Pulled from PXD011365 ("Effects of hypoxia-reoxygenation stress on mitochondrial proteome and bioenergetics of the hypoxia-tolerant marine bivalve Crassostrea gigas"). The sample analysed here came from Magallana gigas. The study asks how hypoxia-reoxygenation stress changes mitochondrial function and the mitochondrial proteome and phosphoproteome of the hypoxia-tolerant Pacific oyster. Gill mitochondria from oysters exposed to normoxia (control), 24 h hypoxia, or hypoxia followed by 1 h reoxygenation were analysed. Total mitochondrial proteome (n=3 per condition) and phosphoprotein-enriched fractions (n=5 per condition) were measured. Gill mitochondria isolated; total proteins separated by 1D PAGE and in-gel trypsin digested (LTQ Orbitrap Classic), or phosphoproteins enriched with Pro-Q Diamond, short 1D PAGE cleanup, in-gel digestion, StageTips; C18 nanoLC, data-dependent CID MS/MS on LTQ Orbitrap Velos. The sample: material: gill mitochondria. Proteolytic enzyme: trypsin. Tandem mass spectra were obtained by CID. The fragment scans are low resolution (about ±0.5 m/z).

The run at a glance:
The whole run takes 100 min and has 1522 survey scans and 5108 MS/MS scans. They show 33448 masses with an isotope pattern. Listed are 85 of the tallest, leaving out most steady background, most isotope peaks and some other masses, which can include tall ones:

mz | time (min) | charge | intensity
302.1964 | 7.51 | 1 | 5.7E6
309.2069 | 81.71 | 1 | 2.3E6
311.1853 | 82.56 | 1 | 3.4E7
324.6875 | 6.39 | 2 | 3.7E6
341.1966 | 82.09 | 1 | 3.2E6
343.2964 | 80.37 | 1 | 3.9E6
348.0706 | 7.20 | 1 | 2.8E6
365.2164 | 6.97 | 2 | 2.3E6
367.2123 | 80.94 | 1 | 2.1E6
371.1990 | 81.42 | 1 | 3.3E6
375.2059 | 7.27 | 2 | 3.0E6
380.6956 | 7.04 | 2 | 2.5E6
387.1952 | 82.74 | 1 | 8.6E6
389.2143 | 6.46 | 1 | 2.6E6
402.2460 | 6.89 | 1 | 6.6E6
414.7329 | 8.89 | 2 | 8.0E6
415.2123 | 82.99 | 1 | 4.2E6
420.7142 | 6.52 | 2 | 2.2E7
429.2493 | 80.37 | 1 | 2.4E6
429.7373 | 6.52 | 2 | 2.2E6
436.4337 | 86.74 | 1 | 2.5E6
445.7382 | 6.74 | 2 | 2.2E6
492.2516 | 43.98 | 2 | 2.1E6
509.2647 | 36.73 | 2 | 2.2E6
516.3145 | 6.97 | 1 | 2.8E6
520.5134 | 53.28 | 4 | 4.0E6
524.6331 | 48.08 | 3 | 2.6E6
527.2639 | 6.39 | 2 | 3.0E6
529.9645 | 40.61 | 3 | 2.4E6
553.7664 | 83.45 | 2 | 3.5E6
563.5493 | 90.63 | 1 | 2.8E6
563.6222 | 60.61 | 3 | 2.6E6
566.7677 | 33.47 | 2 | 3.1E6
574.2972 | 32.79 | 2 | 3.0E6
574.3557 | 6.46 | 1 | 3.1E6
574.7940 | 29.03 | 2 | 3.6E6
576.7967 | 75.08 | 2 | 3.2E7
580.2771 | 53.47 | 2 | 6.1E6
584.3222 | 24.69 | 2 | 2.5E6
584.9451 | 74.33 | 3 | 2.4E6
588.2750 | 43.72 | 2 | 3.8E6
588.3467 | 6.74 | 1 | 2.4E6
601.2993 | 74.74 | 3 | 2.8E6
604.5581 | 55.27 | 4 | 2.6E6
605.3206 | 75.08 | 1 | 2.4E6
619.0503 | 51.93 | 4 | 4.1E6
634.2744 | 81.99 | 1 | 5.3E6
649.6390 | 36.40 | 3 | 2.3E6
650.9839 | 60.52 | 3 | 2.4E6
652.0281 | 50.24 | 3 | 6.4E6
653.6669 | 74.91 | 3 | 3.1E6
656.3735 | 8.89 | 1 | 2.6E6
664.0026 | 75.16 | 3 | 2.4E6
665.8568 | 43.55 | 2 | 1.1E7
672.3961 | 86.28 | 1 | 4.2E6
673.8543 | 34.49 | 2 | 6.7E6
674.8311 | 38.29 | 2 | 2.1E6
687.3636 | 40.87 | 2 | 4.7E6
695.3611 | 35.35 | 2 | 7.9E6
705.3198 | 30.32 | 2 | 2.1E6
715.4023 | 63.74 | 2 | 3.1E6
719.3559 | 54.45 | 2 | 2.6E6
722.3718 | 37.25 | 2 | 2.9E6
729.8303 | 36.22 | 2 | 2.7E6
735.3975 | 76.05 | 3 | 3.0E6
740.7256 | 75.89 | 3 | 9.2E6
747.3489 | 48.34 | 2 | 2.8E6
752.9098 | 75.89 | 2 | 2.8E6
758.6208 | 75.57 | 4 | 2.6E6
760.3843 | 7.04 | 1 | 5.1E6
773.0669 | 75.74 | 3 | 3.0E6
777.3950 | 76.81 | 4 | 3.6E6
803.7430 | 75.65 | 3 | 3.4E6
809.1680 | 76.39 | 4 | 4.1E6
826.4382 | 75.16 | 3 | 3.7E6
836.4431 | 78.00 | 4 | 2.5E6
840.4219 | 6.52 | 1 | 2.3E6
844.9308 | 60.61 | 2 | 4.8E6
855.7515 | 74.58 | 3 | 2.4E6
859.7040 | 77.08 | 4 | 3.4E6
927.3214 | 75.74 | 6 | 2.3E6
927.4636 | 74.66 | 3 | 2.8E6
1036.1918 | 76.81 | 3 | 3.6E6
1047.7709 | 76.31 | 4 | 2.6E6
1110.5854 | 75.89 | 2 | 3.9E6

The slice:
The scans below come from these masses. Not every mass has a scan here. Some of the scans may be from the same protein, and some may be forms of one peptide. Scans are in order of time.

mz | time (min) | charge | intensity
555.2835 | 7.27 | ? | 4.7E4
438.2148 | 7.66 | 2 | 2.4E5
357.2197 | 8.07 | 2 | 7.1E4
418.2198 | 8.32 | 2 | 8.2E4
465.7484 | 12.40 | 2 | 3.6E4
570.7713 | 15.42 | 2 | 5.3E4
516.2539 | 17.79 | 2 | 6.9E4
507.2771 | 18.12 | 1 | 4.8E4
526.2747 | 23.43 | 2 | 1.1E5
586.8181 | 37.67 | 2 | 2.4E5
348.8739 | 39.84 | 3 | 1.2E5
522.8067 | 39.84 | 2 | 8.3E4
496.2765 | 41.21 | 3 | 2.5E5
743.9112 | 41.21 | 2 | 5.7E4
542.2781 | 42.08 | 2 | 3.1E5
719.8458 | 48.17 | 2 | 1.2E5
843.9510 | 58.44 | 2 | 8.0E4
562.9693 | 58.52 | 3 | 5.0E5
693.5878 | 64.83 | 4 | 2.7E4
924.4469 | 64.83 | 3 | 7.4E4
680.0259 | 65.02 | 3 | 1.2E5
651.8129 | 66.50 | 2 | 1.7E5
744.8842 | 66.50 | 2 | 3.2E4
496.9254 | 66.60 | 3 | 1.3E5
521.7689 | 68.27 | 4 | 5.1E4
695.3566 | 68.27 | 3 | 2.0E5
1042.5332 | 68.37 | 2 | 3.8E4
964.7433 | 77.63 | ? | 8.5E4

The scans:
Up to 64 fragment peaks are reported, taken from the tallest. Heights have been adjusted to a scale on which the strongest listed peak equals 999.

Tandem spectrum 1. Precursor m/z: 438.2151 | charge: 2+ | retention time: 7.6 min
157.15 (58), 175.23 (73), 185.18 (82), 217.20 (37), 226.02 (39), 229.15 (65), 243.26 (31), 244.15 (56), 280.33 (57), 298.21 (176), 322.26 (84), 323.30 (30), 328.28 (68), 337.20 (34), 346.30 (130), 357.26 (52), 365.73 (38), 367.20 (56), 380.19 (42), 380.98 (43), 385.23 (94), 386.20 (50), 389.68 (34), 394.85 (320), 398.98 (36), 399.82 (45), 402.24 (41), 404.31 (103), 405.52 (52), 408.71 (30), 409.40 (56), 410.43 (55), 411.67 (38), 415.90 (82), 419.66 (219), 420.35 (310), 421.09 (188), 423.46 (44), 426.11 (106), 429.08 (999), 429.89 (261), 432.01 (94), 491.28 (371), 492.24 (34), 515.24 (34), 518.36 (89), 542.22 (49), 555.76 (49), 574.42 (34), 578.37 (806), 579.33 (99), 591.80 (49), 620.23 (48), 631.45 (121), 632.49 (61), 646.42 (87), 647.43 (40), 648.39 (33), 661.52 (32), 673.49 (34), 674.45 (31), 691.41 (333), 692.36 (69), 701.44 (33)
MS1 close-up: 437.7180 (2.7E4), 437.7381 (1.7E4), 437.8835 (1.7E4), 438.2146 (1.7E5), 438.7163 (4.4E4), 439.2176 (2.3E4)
What each peak is:
| m/z | ion |
|---|---|
| 175.23 | y1 +R |
| 404.31 | y3 +ND |
| 491.28 | y4 +S |
| 578.37 | y5 +S |
| 691.41 | y6 +L |
| 346.30 | y6 2+ |
| 394.85 | y7 2+ +P |
| 185.18 | b2 +SP |
| 298.21 | b3 +L |
| 385.23 | b4 +S |
| 701.44 | b7 +SND |
| 280.33 | b3-H2O |
| 367.20 | b4-H2O |
| 429.08 | p-H2O 2+ |
| 492.24 | y4 isotope |
| 579.33 | y5 isotope |
| 692.36 | y6 isotope |
Leading candidate: SPLSSNDR (confidence 0.99)
From: Dynein heavy chain 10, axonemal (CGI_10024887, K1R5R4, Magallana gigas)

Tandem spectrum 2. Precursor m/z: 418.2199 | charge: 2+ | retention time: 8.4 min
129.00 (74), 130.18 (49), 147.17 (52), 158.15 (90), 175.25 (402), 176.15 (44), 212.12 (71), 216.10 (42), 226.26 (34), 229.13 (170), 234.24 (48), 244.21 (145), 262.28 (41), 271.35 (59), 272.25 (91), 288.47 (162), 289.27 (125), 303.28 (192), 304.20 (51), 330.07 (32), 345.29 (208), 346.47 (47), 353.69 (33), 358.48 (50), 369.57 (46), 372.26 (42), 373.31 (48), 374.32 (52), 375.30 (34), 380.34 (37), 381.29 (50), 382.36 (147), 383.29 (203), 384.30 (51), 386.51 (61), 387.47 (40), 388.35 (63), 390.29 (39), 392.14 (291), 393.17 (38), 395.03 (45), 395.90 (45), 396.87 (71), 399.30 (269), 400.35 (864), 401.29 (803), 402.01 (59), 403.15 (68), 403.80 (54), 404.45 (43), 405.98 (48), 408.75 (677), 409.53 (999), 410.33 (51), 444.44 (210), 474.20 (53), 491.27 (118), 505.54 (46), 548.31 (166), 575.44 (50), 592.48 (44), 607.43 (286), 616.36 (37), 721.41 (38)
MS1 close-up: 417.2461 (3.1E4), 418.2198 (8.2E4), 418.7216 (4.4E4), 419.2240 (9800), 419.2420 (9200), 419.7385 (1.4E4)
What each peak is:
| m/z | ion |
|---|---|
| 147.17 | y1 +K |
| 244.21 | y2 +P |
| 345.29 | y3 +T |
| 444.44 | y4 +V |
| 607.43 | y5 +Y |
| 721.41 | y6 +N |
| 229.13 | b2 +NN |
| 392.14 | b3 +Y |
| 491.27 | b4 +V |
| 212.12 | b2-NH3 |
| 474.20 | b4-NH3 |
| 409.53 | p-H2O 2+ |
| 393.17 | b3 isotope |
Leading candidate: NNYVTPK (confidence 0.99)
From: Dynein heavy chain 10, axonemal (CGI_10024887, K1R5R4, Magallana gigas)

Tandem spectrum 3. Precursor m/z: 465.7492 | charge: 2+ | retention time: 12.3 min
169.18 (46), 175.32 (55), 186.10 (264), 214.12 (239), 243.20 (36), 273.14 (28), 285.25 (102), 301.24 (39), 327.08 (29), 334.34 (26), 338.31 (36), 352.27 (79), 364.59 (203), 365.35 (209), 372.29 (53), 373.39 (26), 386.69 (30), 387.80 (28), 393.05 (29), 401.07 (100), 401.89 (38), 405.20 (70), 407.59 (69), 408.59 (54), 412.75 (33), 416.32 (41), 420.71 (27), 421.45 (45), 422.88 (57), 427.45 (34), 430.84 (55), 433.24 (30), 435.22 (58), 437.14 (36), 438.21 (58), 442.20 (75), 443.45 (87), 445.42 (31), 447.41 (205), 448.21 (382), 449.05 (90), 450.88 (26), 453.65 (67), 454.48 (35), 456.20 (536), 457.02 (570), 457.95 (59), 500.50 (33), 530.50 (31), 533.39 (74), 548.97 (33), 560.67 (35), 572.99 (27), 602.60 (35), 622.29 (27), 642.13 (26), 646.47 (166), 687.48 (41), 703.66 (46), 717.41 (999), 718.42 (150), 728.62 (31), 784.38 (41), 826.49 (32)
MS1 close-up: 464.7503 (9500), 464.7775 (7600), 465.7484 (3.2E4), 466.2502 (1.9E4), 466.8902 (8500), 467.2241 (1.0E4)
What each peak is:
| m/z | ion |
|---|---|
| 405.20 | y3 +EEK |
| 533.39 | y4 +Q |
| 646.47 | y5 +L |
| 717.41 | y6 +A |
| 214.12 | b2 +NV |
| 285.25 | b3 +A |
| 784.38 | b7 |
| 186.10 | a2 |
| 457.02 | p-H2O 2+ |
| 718.42 | y6 isotope |
Leading candidate: NVALQEEK (confidence 0.85)
From: Dynein heavy chain 10, axonemal (CGI_10024887, K1R5R4, Magallana gigas)

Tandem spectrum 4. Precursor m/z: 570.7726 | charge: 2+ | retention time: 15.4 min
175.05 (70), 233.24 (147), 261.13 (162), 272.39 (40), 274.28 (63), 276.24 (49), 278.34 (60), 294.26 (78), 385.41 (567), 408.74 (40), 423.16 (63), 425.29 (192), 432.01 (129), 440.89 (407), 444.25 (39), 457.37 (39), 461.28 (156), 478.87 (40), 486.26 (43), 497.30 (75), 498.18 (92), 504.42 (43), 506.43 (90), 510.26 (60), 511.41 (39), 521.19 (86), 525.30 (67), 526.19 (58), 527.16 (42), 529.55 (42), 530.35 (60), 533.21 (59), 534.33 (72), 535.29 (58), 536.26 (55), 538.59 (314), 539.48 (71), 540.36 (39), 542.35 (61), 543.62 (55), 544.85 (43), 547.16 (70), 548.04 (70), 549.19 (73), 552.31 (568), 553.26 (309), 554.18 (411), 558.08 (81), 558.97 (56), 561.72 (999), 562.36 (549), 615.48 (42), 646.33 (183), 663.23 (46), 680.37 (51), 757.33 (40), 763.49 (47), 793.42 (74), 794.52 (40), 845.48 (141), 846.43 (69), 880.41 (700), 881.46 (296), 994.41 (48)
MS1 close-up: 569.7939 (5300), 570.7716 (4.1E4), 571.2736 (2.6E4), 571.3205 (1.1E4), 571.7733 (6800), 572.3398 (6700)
What each peak is:
| m/z | ion |
|---|---|
| 276.24 | y2 +EK |
| 461.28 | y4 +GQ |
| 646.33 | y6 +GQ |
| 793.42 | y7 +M[+15.9949] |
| 880.41 | y8 +S |
| 440.89 | y8 2+ |
| 497.30 | y9 2+ +L |
| 261.13 | b2 +FL |
| 552.31 | b5 +SM[+15.9949]G |
| 680.37 | b6 +Q |
| 994.41 | b9 +GQE |
| 444.25 | y4-NH3 |
| 432.01 | y8-H2O 2+ |
| 534.33 | b5-H2O |
| 663.23 | b6-NH3 |
| 233.24 | a2 |
| 561.72 | p-H2O 2+ |
| 794.52 | y7 isotope |
| 881.46 | y8 isotope |
Leading candidate: FLSM[+15.9949]GQGQEK (confidence 0.99)
From: Dynein heavy chain 10, axonemal (CGI_10024887, K1R5R4, Magallana gigas)

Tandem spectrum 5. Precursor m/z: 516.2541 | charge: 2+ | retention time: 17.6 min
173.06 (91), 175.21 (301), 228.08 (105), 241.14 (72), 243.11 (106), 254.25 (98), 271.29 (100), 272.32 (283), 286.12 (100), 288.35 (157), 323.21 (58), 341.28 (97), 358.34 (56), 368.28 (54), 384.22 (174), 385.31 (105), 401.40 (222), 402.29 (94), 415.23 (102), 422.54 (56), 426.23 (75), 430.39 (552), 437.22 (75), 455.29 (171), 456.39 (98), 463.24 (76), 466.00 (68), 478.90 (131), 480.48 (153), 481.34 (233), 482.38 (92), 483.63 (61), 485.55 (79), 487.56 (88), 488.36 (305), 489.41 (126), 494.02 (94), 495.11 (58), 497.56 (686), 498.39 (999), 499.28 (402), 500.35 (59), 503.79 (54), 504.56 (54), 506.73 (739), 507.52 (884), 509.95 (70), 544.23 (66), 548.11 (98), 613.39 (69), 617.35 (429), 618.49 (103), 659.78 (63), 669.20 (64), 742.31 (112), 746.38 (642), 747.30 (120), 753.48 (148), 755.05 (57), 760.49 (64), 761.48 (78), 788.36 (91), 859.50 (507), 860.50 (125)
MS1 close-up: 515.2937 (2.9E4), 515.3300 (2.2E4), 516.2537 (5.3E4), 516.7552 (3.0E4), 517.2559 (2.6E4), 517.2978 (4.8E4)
What each peak is:
| m/z | ion |
|---|---|
| 175.21 | y1 +R |
| 272.32 | y2 +P |
| 401.40 | y3 +E |
| 488.36 | y4 +S |
| 617.35 | y5 +E |
| 746.38 | y6 +E |
| 859.50 | y7 +L |
| 430.39 | y7 2+ |
| 466.00 | y8 2+ +A |
| 173.06 | b2 +TA |
| 286.12 | b3 +L |
| 415.23 | b4 +E |
| 544.23 | b5 +E |
| 760.49 | b7 +SE |
| 254.25 | y2-H2O |
| 384.22 | y3-NH3 |
| 613.39 | b6-H2O |
| 742.31 | b7-H2O |
| 507.52 | p-H2O 2+ |
| 489.41 | y4 isotope |
| 618.49 | y5 isotope |
| 747.30 | y6 isotope |
| 860.50 | y7 isotope |
Leading candidate: TALEESEPR (confidence 0.99)
From: Dynein heavy chain 10, axonemal (CGI_10024887, K1R5R4, Magallana gigas)

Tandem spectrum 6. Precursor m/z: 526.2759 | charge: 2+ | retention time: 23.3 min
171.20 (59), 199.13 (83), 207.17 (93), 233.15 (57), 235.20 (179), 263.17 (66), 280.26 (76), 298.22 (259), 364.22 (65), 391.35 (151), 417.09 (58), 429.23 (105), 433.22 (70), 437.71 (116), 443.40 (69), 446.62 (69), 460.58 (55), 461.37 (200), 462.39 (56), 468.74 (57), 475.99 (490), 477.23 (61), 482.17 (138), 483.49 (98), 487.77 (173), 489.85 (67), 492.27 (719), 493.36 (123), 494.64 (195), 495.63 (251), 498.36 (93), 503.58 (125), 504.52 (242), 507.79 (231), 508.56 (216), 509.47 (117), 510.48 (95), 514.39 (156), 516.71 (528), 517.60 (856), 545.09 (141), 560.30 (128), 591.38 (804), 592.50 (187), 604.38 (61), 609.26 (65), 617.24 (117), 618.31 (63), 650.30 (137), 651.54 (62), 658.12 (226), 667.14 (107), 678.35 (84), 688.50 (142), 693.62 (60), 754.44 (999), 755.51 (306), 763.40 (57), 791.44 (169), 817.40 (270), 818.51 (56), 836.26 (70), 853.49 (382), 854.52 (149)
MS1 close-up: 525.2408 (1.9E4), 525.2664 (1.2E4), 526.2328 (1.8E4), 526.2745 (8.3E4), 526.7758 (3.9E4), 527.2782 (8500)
What each peak is:
| m/z | ion |
|---|---|
| 391.35 | y3 +SER |
| 492.27 | y4 +T |
| 591.38 | y5 +V |
| 754.44 | y6 +Y |
| 853.49 | y7 +V |
| 475.99 | y8 2+ +P |
| 199.13 | b2 +TP |
| 298.22 | b3 +V |
| 461.37 | b4 +Y |
| 560.30 | b5 +V |
| 280.26 | b3-H2O |
| 443.40 | b4-H2O |
| 171.20 | a2 |
| 517.60 | p-H2O 2+ |
| 462.39 | b4 isotope |
| 493.36 | y4 isotope |
| 592.50 | y5 isotope |
| 755.51 | y6 isotope |
| 854.52 | y7 isotope |
Leading candidate: TPVYVTSER (confidence 0.99)
From: Dynein heavy chain 10, axonemal (CGI_10024887, K1R5R4, Magallana gigas)

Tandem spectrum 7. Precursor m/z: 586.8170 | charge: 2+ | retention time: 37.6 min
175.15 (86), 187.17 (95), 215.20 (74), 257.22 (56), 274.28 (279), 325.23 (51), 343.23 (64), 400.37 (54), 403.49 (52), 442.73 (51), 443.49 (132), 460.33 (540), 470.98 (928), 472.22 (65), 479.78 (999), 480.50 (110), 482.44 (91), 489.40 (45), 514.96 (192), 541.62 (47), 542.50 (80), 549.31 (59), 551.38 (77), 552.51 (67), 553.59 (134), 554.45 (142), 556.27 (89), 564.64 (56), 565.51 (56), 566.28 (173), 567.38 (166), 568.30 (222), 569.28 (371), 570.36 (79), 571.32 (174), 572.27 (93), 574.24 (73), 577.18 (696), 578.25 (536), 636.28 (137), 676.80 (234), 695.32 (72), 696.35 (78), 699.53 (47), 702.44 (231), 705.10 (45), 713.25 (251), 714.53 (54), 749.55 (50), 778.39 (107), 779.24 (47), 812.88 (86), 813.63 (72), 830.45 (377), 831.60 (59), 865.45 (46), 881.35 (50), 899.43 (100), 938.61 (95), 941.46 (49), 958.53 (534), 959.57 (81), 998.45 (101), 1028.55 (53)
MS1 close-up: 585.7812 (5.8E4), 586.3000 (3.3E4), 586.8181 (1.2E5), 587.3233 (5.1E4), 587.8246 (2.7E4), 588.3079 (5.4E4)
What each peak is:
| m/z | ion |
|---|---|
| 175.15 | y1 +R |
| 274.28 | y2 +V |
| 460.33 | y4 +GE |
| 702.44 | y6 +IE |
| 830.45 | y7 +Q |
| 958.53 | y8 +Q |
| 479.78 | y8 2+ |
| 215.20 | b2 +TI |
| 343.23 | b3 +Q |
| 713.25 | b6 +QIE |
| 899.43 | b8 +GE |
| 998.45 | b9 +V |
| 257.22 | y2-NH3 |
| 571.32 | y5-H2O |
| 941.46 | y8-NH3 |
| 325.23 | b3-H2O |
| 566.28 | b5-H2O |
| 695.32 | b6-H2O |
| 696.35 | b6-NH3 |
| 881.35 | b8-H2O |
| 187.17 | a2 |
| 470.98 | b4 or y8-H2O 2+ |
| 831.60 | y7 isotope |
| 959.57 | y8 isotope |
Leading candidate: TIQQIEGEVR (confidence 0.99)
From: Dynein heavy chain 10, axonemal (CGI_10024887, K1R5R4, Magallana gigas)

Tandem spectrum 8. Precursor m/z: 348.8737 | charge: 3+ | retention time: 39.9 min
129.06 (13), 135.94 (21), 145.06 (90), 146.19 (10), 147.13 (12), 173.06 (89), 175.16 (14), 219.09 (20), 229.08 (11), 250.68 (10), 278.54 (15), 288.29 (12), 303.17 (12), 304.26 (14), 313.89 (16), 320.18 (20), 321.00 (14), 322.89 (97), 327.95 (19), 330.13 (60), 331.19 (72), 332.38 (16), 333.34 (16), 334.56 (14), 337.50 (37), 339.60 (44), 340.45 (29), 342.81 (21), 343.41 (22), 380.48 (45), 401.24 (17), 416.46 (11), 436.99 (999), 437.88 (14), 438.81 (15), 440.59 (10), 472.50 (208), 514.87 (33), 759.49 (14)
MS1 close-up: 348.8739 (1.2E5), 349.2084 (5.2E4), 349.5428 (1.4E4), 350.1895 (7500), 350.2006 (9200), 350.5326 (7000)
What each peak is:
| m/z | ion |
|---|---|
| 322.89 | y5 2+ |
| 380.48 | y6 2+ +D |
| 436.99 | y7 2+ +I |
| 472.50 | y8 2+ +A |
| 173.06 | b2 +TA |
| 145.06 | a2 |
Leading candidate: TAIDIDKLR (confidence 0.99)
From: Dynein heavy chain 10, axonemal (CGI_10024887, K1R5R4, Magallana gigas)

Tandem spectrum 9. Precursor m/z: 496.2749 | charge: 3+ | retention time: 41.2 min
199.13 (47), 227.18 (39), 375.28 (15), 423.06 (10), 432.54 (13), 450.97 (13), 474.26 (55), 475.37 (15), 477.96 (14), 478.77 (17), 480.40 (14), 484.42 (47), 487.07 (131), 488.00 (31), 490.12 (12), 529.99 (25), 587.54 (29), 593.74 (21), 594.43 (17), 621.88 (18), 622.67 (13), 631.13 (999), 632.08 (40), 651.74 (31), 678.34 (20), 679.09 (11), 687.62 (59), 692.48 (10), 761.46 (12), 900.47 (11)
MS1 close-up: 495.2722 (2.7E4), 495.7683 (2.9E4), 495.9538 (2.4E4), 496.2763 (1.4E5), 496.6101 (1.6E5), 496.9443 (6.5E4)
What each peak is:
| m/z | ion |
|---|---|
| 474.26 | y4 |
| 529.99 | y9 2+ |
| 631.13 | y11 2+ +SD |
| 687.62 | y12 2+ +I |
| 227.18 | b2 +LI |
| 900.47 | b8 |
| 678.34 | y12-H2O 2+ |
| 199.13 | a2 |
| 475.37 | y4 isotope |
Leading candidate: LISDVDKEIVNNK (confidence 0.99)
From: Dynein heavy chain 10, axonemal (CGI_10024887, K1R5R4, Magallana gigas)

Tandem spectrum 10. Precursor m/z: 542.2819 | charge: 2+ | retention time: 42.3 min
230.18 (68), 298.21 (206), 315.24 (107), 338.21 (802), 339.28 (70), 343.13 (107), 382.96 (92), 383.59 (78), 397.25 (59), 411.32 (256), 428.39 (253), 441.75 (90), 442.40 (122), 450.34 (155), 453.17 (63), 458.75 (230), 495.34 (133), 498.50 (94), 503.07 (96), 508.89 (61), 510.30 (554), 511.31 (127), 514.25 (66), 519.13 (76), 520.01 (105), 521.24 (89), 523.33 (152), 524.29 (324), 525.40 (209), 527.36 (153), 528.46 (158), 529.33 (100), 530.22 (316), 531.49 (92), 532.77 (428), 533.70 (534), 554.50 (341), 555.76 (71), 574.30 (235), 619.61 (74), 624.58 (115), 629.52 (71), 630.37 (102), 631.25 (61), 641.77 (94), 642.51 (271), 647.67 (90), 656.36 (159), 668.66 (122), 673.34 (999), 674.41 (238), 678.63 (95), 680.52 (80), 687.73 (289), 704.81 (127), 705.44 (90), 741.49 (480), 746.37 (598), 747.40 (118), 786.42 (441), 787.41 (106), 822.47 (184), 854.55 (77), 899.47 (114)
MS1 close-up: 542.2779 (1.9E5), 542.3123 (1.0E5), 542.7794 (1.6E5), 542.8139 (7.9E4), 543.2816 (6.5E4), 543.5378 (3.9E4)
What each peak is:
| m/z | ion |
|---|---|
| 338.21 | y2 +YR |
| 453.17 | y3 +D |
| 510.30 | y4 +G |
| 673.34 | y5 +Y |
| 786.42 | y6 +L |
| 899.47 | y7 +I |
| 450.34 | y7 2+ |
| 298.21 | b3 +SPI |
| 411.32 | b4 +L |
| 574.30 | b5 +Y |
| 746.37 | b7 +GD |
| 533.70 | p-H2O 2+ |
| 511.31 | y4 isotope |
| 674.41 | y5 isotope |
| 747.40 | b7 isotope |
| 787.41 | y6 isotope |
Leading candidate: SPILYGDYR (confidence 0.90)
From: Dynein heavy chain 10, axonemal (CGI_10024887, K1R5R4, Magallana gigas)

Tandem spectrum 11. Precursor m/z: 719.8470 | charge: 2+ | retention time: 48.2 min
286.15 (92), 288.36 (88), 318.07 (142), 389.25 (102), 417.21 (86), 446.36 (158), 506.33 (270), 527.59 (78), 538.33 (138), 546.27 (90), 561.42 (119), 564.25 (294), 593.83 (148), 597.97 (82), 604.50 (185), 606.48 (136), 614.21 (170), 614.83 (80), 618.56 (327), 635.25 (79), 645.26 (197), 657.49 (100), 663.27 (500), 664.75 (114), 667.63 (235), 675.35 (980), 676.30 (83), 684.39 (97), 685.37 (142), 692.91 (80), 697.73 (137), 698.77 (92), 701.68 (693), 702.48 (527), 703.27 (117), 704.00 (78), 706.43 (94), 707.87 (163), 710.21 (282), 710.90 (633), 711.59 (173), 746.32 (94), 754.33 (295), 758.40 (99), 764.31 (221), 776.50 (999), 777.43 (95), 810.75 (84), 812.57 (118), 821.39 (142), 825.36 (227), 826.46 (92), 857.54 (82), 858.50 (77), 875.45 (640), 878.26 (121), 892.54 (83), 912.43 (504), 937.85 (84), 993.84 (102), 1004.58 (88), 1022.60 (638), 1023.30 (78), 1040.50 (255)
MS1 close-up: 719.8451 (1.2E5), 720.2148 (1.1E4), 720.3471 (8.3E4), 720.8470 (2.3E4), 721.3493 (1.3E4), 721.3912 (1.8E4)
What each peak is:
| m/z | ion |
|---|---|
| 288.36 | y2 +LR |
| 389.25 | y3 +T |
| 446.36 | y4 +G |
| 561.42 | y5 +D |
| 618.56 | y6 +G |
| 675.35 | y7 +G |
| 776.50 | y8 +T |
| 875.45 | y9 +V |
| 1022.60 | y10 +F |
| 318.07 | b3 +SDD |
| 417.21 | b4 +V |
| 564.25 | b5 +F |
| 663.27 | b6 +V |
| 764.31 | b7 +T |
| 821.39 | b8 +G |
| 878.26 | b9 +G |
| 758.40 | y8-H2O |
| 1004.58 | y10-H2O |
| 546.27 | b5-H2O |
| 645.26 | b6-H2O |
| 746.32 | b7-H2O |
| 635.25 | a6 |
| 710.90 | p-H2O 2+ |
| 676.30 | y7 isotope |
| 777.43 | y8 isotope |
Leading candidate: SDDVFVTGGDGTLR (confidence 0.99)
From: Cilia- and flagella-associated protein 52 (CGI_10026256, K1RDT2, Magallana gigas)

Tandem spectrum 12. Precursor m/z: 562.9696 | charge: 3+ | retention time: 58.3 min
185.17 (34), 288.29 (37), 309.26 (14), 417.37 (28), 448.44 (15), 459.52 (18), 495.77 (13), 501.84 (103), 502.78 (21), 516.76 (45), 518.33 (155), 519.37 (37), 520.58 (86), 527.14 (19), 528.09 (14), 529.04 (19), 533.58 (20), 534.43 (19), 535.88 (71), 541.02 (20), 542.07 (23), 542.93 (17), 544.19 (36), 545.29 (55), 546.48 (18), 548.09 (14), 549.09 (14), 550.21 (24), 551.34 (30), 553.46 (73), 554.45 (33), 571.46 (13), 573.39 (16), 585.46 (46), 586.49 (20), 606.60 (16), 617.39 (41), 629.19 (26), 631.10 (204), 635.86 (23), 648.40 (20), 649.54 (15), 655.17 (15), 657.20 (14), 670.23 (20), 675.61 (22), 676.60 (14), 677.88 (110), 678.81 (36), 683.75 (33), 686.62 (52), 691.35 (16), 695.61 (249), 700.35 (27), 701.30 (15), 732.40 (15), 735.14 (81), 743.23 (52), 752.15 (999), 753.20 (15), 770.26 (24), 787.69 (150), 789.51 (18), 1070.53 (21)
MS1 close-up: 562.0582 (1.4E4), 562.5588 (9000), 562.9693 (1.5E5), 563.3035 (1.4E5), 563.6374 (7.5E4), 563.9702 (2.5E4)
What each peak is:
| m/z | ion |
|---|---|
| 288.29 | y2 +IR |
| 417.37 | y3 +E |
| 518.33 | y4 +T |
| 617.39 | y5 +V |
| 516.76 | y9 2+ |
| 631.10 | y11 2+ +DL |
| 695.61 | y12 2+ +E |
| 752.15 | y13 2+ +L |
| 501.84 | y13 3+ |
| 787.69 | y14 2+ +A |
| 185.17 | b2 +LA |
| 770.26 | b7 |
| 1070.53 | b10 +KGD |
| 535.88 | b10 2+ |
| 585.46 | b11 2+ +V |
| 635.86 | b12 2+ +T |
| 700.35 | b13 2+ +E |
| 519.37 | y4 isotope |
Leading candidate: LALEDLDKGDVTEIR (confidence 0.99)
From: Dynein heavy chain 10, axonemal (CGI_10024887, K1R5R4, Magallana gigas)

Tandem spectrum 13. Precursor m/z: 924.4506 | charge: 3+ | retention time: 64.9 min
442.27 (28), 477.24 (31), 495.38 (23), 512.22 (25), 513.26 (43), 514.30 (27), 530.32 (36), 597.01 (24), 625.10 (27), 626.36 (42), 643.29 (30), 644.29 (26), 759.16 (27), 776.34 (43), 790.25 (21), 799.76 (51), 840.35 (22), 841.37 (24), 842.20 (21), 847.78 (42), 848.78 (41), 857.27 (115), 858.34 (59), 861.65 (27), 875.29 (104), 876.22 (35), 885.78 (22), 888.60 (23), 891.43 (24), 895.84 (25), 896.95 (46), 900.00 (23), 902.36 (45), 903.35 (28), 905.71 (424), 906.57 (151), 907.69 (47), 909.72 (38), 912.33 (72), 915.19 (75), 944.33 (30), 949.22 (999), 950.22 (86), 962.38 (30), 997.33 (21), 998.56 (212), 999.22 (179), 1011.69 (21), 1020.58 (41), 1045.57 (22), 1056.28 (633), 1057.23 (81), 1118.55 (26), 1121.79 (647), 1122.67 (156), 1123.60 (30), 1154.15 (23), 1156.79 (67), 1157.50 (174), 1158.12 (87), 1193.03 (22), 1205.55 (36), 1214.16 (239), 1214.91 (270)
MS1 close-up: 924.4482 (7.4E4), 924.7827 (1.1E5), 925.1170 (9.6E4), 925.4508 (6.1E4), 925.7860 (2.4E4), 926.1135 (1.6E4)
What each peak is:
| m/z | ion |
|---|---|
| 1045.57 | y10 |
| 905.71 | y16 2+ |
| 949.22 | y17 2+ +S |
| 998.56 | y18 2+ +V |
| 1056.28 | y19 2+ +D |
| 1121.79 | y20 2+ +M |
| 1214.16 | y22 2+ +NA |
| 530.32 | b6 |
| 776.34 | b8 +MD |
| 875.29 | b9 +V |
| 962.38 | b10 +S |
| 512.22 | b6-H2O |
| 513.26 | b6-NH3 |
| 857.27 | y15 2+ or b9-H2O |
| 1157.50 | b12-NH3 or y21 2+ |
| 876.22 | b9 isotope |
Leading candidate: SGSINAMDVSPDQNYFVTGGDDKLLK (confidence 0.90)
From: Cilia- and flagella-associated protein 52 (CGI_10026256, K1RDT2, Magallana gigas)

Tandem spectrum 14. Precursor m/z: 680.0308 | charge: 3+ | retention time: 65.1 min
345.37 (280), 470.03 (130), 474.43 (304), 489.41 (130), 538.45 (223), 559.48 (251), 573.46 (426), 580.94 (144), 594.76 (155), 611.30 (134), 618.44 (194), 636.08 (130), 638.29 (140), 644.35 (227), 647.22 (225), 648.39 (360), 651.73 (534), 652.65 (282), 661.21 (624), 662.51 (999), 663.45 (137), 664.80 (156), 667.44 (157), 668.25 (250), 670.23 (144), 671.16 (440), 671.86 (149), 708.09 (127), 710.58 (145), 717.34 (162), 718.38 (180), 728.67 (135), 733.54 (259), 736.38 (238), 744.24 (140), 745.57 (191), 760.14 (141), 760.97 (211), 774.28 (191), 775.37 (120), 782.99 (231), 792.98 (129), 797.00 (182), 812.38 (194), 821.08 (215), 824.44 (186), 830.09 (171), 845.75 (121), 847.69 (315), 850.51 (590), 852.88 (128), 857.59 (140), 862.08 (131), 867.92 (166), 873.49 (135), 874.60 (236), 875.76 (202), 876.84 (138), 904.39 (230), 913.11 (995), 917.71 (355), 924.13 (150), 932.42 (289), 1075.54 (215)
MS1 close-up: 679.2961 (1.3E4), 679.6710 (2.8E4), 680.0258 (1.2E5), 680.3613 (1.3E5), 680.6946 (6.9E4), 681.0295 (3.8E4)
What each peak is:
| m/z | ion |
|---|---|
| 345.37 | y3 +GLR |
| 474.43 | y4 +E |
| 573.46 | y5 +V |
| 736.38 | y6 +Y |
| 850.51 | y7 +N |
| 821.08 | y13 2+ |
| 913.11 | y15 2+ +AL |
| 1075.54 | b9 |
| 538.45 | b9 2+ |
| 651.73 | b11 2+ +IN |
| 733.54 | b12 2+ +Y |
| 782.99 | b13 2+ +V |
| 847.69 | b14 2+ +E |
Leading candidate: NVALQEEKYINYVEGLR (confidence 0.90)
From: Dynein heavy chain 10, axonemal (CGI_10024887, K1R5R4, Magallana gigas)

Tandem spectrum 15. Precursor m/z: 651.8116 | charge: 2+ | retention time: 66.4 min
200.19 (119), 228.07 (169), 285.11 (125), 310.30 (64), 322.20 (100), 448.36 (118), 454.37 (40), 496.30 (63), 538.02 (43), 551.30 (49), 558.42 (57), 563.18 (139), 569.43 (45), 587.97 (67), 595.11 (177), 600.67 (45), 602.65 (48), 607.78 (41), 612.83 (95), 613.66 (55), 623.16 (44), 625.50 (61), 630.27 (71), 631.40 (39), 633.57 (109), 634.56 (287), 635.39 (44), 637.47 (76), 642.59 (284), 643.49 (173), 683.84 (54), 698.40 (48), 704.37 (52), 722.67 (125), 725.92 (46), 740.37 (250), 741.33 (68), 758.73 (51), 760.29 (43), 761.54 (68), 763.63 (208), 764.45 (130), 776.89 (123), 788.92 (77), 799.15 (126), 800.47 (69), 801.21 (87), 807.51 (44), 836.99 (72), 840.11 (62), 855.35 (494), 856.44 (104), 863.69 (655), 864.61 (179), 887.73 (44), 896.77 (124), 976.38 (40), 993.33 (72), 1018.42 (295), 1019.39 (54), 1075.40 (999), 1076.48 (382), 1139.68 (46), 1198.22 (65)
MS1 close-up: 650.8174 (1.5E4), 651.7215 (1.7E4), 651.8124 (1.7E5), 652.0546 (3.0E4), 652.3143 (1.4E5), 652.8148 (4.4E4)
What each peak is:
| m/z | ion |
|---|---|
| 496.30 | y3 +WYK |
| 740.37 | y5 +PF |
| 855.35 | y6 +D |
| 1018.42 | y7 +Y |
| 1075.40 | y8 +G |
| 228.07 | b2 +NL |
| 285.11 | b3 +G |
| 448.36 | b4 +Y |
| 563.18 | b5 +D |
| 993.33 | b8 +PFW |
| 976.38 | b8-NH3 |
| 200.19 | a2 |
| 642.59 | p-H2O 2+ |
| 741.33 | y5 isotope |
| 856.44 | y6 isotope |
| 1019.39 | y7 isotope |
| 1076.48 | y8 isotope |
Leading candidate: NLGYDPFWYK (confidence 0.99)
From: Dynein heavy chain 10, axonemal (CGI_10024887, K1R5R4, Magallana gigas)

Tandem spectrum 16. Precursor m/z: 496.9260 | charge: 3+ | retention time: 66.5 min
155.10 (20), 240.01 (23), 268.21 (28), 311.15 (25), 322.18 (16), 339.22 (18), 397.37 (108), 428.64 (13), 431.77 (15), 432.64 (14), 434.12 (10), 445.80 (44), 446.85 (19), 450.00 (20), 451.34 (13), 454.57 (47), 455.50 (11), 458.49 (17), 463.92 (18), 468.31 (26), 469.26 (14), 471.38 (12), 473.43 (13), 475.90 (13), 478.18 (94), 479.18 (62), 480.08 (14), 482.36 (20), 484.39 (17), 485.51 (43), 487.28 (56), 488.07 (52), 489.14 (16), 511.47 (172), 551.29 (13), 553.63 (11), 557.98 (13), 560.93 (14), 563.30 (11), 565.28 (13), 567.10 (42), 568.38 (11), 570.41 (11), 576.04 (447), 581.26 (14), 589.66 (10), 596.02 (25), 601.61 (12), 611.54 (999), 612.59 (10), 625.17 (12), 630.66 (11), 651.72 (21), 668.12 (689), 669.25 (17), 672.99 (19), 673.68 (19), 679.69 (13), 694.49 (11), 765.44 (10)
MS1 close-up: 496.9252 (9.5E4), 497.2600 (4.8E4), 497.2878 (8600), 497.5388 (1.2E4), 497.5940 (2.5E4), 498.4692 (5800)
What each peak is:
| m/z | ion |
|---|---|
| 397.37 | y5 2+ |
| 511.47 | y7 2+ +ID |
| 576.04 | y8 2+ +E |
| 611.54 | y9 2+ +A |
| 668.12 | y10 2+ +L |
| 478.18 | y11 3+ +P |
| 268.21 | b3 +GPL |
| 468.31 | b5 +AE |
Leading candidate: GPLAEIDFWRER (confidence 0.99)
From: Dynein heavy chain 10, axonemal (CGI_10024887, K1R5R4, Magallana gigas)

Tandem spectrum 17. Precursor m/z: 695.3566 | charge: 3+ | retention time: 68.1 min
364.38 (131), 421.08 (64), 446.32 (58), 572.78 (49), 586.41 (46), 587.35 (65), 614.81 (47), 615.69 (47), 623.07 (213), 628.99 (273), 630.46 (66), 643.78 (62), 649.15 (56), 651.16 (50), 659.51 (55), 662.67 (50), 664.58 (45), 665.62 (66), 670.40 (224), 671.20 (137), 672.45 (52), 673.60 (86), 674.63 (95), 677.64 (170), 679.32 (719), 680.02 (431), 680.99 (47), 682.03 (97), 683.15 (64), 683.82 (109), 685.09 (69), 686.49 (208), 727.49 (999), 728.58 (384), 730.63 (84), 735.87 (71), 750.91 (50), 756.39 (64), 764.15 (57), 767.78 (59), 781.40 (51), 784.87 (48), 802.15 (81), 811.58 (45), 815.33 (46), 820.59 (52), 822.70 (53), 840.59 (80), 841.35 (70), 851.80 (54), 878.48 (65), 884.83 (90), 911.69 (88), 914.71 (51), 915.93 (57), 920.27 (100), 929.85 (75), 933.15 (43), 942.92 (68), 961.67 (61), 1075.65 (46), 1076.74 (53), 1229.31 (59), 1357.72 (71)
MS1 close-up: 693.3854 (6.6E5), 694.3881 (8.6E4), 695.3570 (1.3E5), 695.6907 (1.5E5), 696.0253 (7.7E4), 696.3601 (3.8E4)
What each peak is:
| m/z | ion |
|---|---|
| 446.32 | y4 |
| 630.46 | y6 +AL |
| 727.49 | y7 +P |
| 364.38 | y7 2+ |
| 840.59 | y8 +L |
| 911.69 | y9 +A |
| 878.48 | y17 2+ |
| 587.35 | b11 2+ |
| 623.07 | b12 2+ +A |
| 1357.72 | b13 +L |
| 679.32 | b13 2+ |
| 884.83 | b17 2+ |
| 920.27 | b18 2+ +A |
| 756.39 | b7-NH3 |
| 670.40 | b13-H2O 2+ |
| 728.58 | y7 isotope |
Leading candidate: EKADAEESLAEALPALEAAR (confidence 0.90)
From: Dynein heavy chain 10, axonemal (CGI_10024887, K1R5R4, Magallana gigas)

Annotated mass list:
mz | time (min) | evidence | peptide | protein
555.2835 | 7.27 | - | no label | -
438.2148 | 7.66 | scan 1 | SPLSSNDR | Dynein heavy chain 10, axonemal (K1R5R4)
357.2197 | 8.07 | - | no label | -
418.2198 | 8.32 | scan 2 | NNYVTPK | Dynein heavy chain 10, axonemal (K1R5R4)
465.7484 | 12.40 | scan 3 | NVALQEEK | Dynein heavy chain 10, axonemal (K1R5R4)
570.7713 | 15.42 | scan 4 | FLSM[+15.9949]GQGQEK | Dynein heavy chain 10, axonemal (K1R5R4)
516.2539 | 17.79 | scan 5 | TALEESEPR | Dynein heavy chain 10, axonemal (K1R5R4)
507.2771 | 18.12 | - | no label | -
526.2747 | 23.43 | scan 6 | TPVYVTSER | Dynein heavy chain 10, axonemal (K1R5R4)
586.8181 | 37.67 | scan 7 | TIQQIEGEVR | Dynein heavy chain 10, axonemal (K1R5R4)
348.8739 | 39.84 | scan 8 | TAIDIDKLR | Dynein heavy chain 10, axonemal (K1R5R4)
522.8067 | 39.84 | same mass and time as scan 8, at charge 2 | TAIDIDKLR | Dynein heavy chain 10, axonemal (K1R5R4)
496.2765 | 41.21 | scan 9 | LISDVDKEIVNNK | Dynein heavy chain 10, axonemal (K1R5R4)
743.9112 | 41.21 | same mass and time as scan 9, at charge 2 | LISDVDKEIVNNK | Dynein heavy chain 10, axonemal (K1R5R4)
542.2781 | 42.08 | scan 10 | SPILYGDYR | Dynein heavy chain 10, axonemal (K1R5R4)
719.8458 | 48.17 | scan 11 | SDDVFVTGGDGTLR | Cilia- and flagella-associated protein 52 (K1RDT2)
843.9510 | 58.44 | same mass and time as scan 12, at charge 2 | LALEDLDKGDVTEIR | Dynein heavy chain 10, axonemal (K1R5R4)
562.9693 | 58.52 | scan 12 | LALEDLDKGDVTEIR | Dynein heavy chain 10, axonemal (K1R5R4)
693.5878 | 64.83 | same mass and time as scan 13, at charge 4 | SGSINAMDVSPDQNYFVTGGDDKLLK | Cilia- and flagella-associated protein 52 (K1RDT2)
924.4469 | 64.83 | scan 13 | SGSINAMDVSPDQNYFVTGGDDKLLK | Cilia- and flagella-associated protein 52 (K1RDT2)
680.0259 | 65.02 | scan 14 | NVALQEEKYINYVEGLR | Dynein heavy chain 10, axonemal (K1R5R4)
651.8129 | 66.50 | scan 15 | NLGYDPFWYK | Dynein heavy chain 10, axonemal (K1R5R4)
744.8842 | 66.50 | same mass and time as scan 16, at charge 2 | GPLAEIDFWRER | Dynein heavy chain 10, axonemal (K1R5R4)
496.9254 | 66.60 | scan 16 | GPLAEIDFWRER | Dynein heavy chain 10, axonemal (K1R5R4)
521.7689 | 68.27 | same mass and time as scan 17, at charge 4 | EKADAEESLAEALPALEAAR | Dynein heavy chain 10, axonemal (K1R5R4)
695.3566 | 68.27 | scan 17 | EKADAEESLAEALPALEAAR | Dynein heavy chain 10, axonemal (K1R5R4)
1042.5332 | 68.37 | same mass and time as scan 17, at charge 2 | EKADAEESLAEALPALEAAR | Dynein heavy chain 10, axonemal (K1R5R4)
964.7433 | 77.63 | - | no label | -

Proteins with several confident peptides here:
- Scans 1, 2, 3, 4, 5, 6, 7, 8, 9, 10, 12, 14, 15, 16 and 17: 15 peptides of Dynein heavy chain 10, axonemal (CGI_10024887, K1R5R4, Magallana gigas). These scans cover residues 350-359, 412-423, 931-947, 1969-1976, 2495-2504, 2938-2950, 2969-2986, 3257-3263, 3363-3397, 3882-3890, 4153-4162 and 4673-4681 of its 5116 residues.
- Scans 11 and 13: 2 peptides of Cilia- and flagella-associated protein 52 (CGI_10026256, K1RDT2, Magallana gigas). These scans cover residues 167-180 and 587-612 of its 665 residues.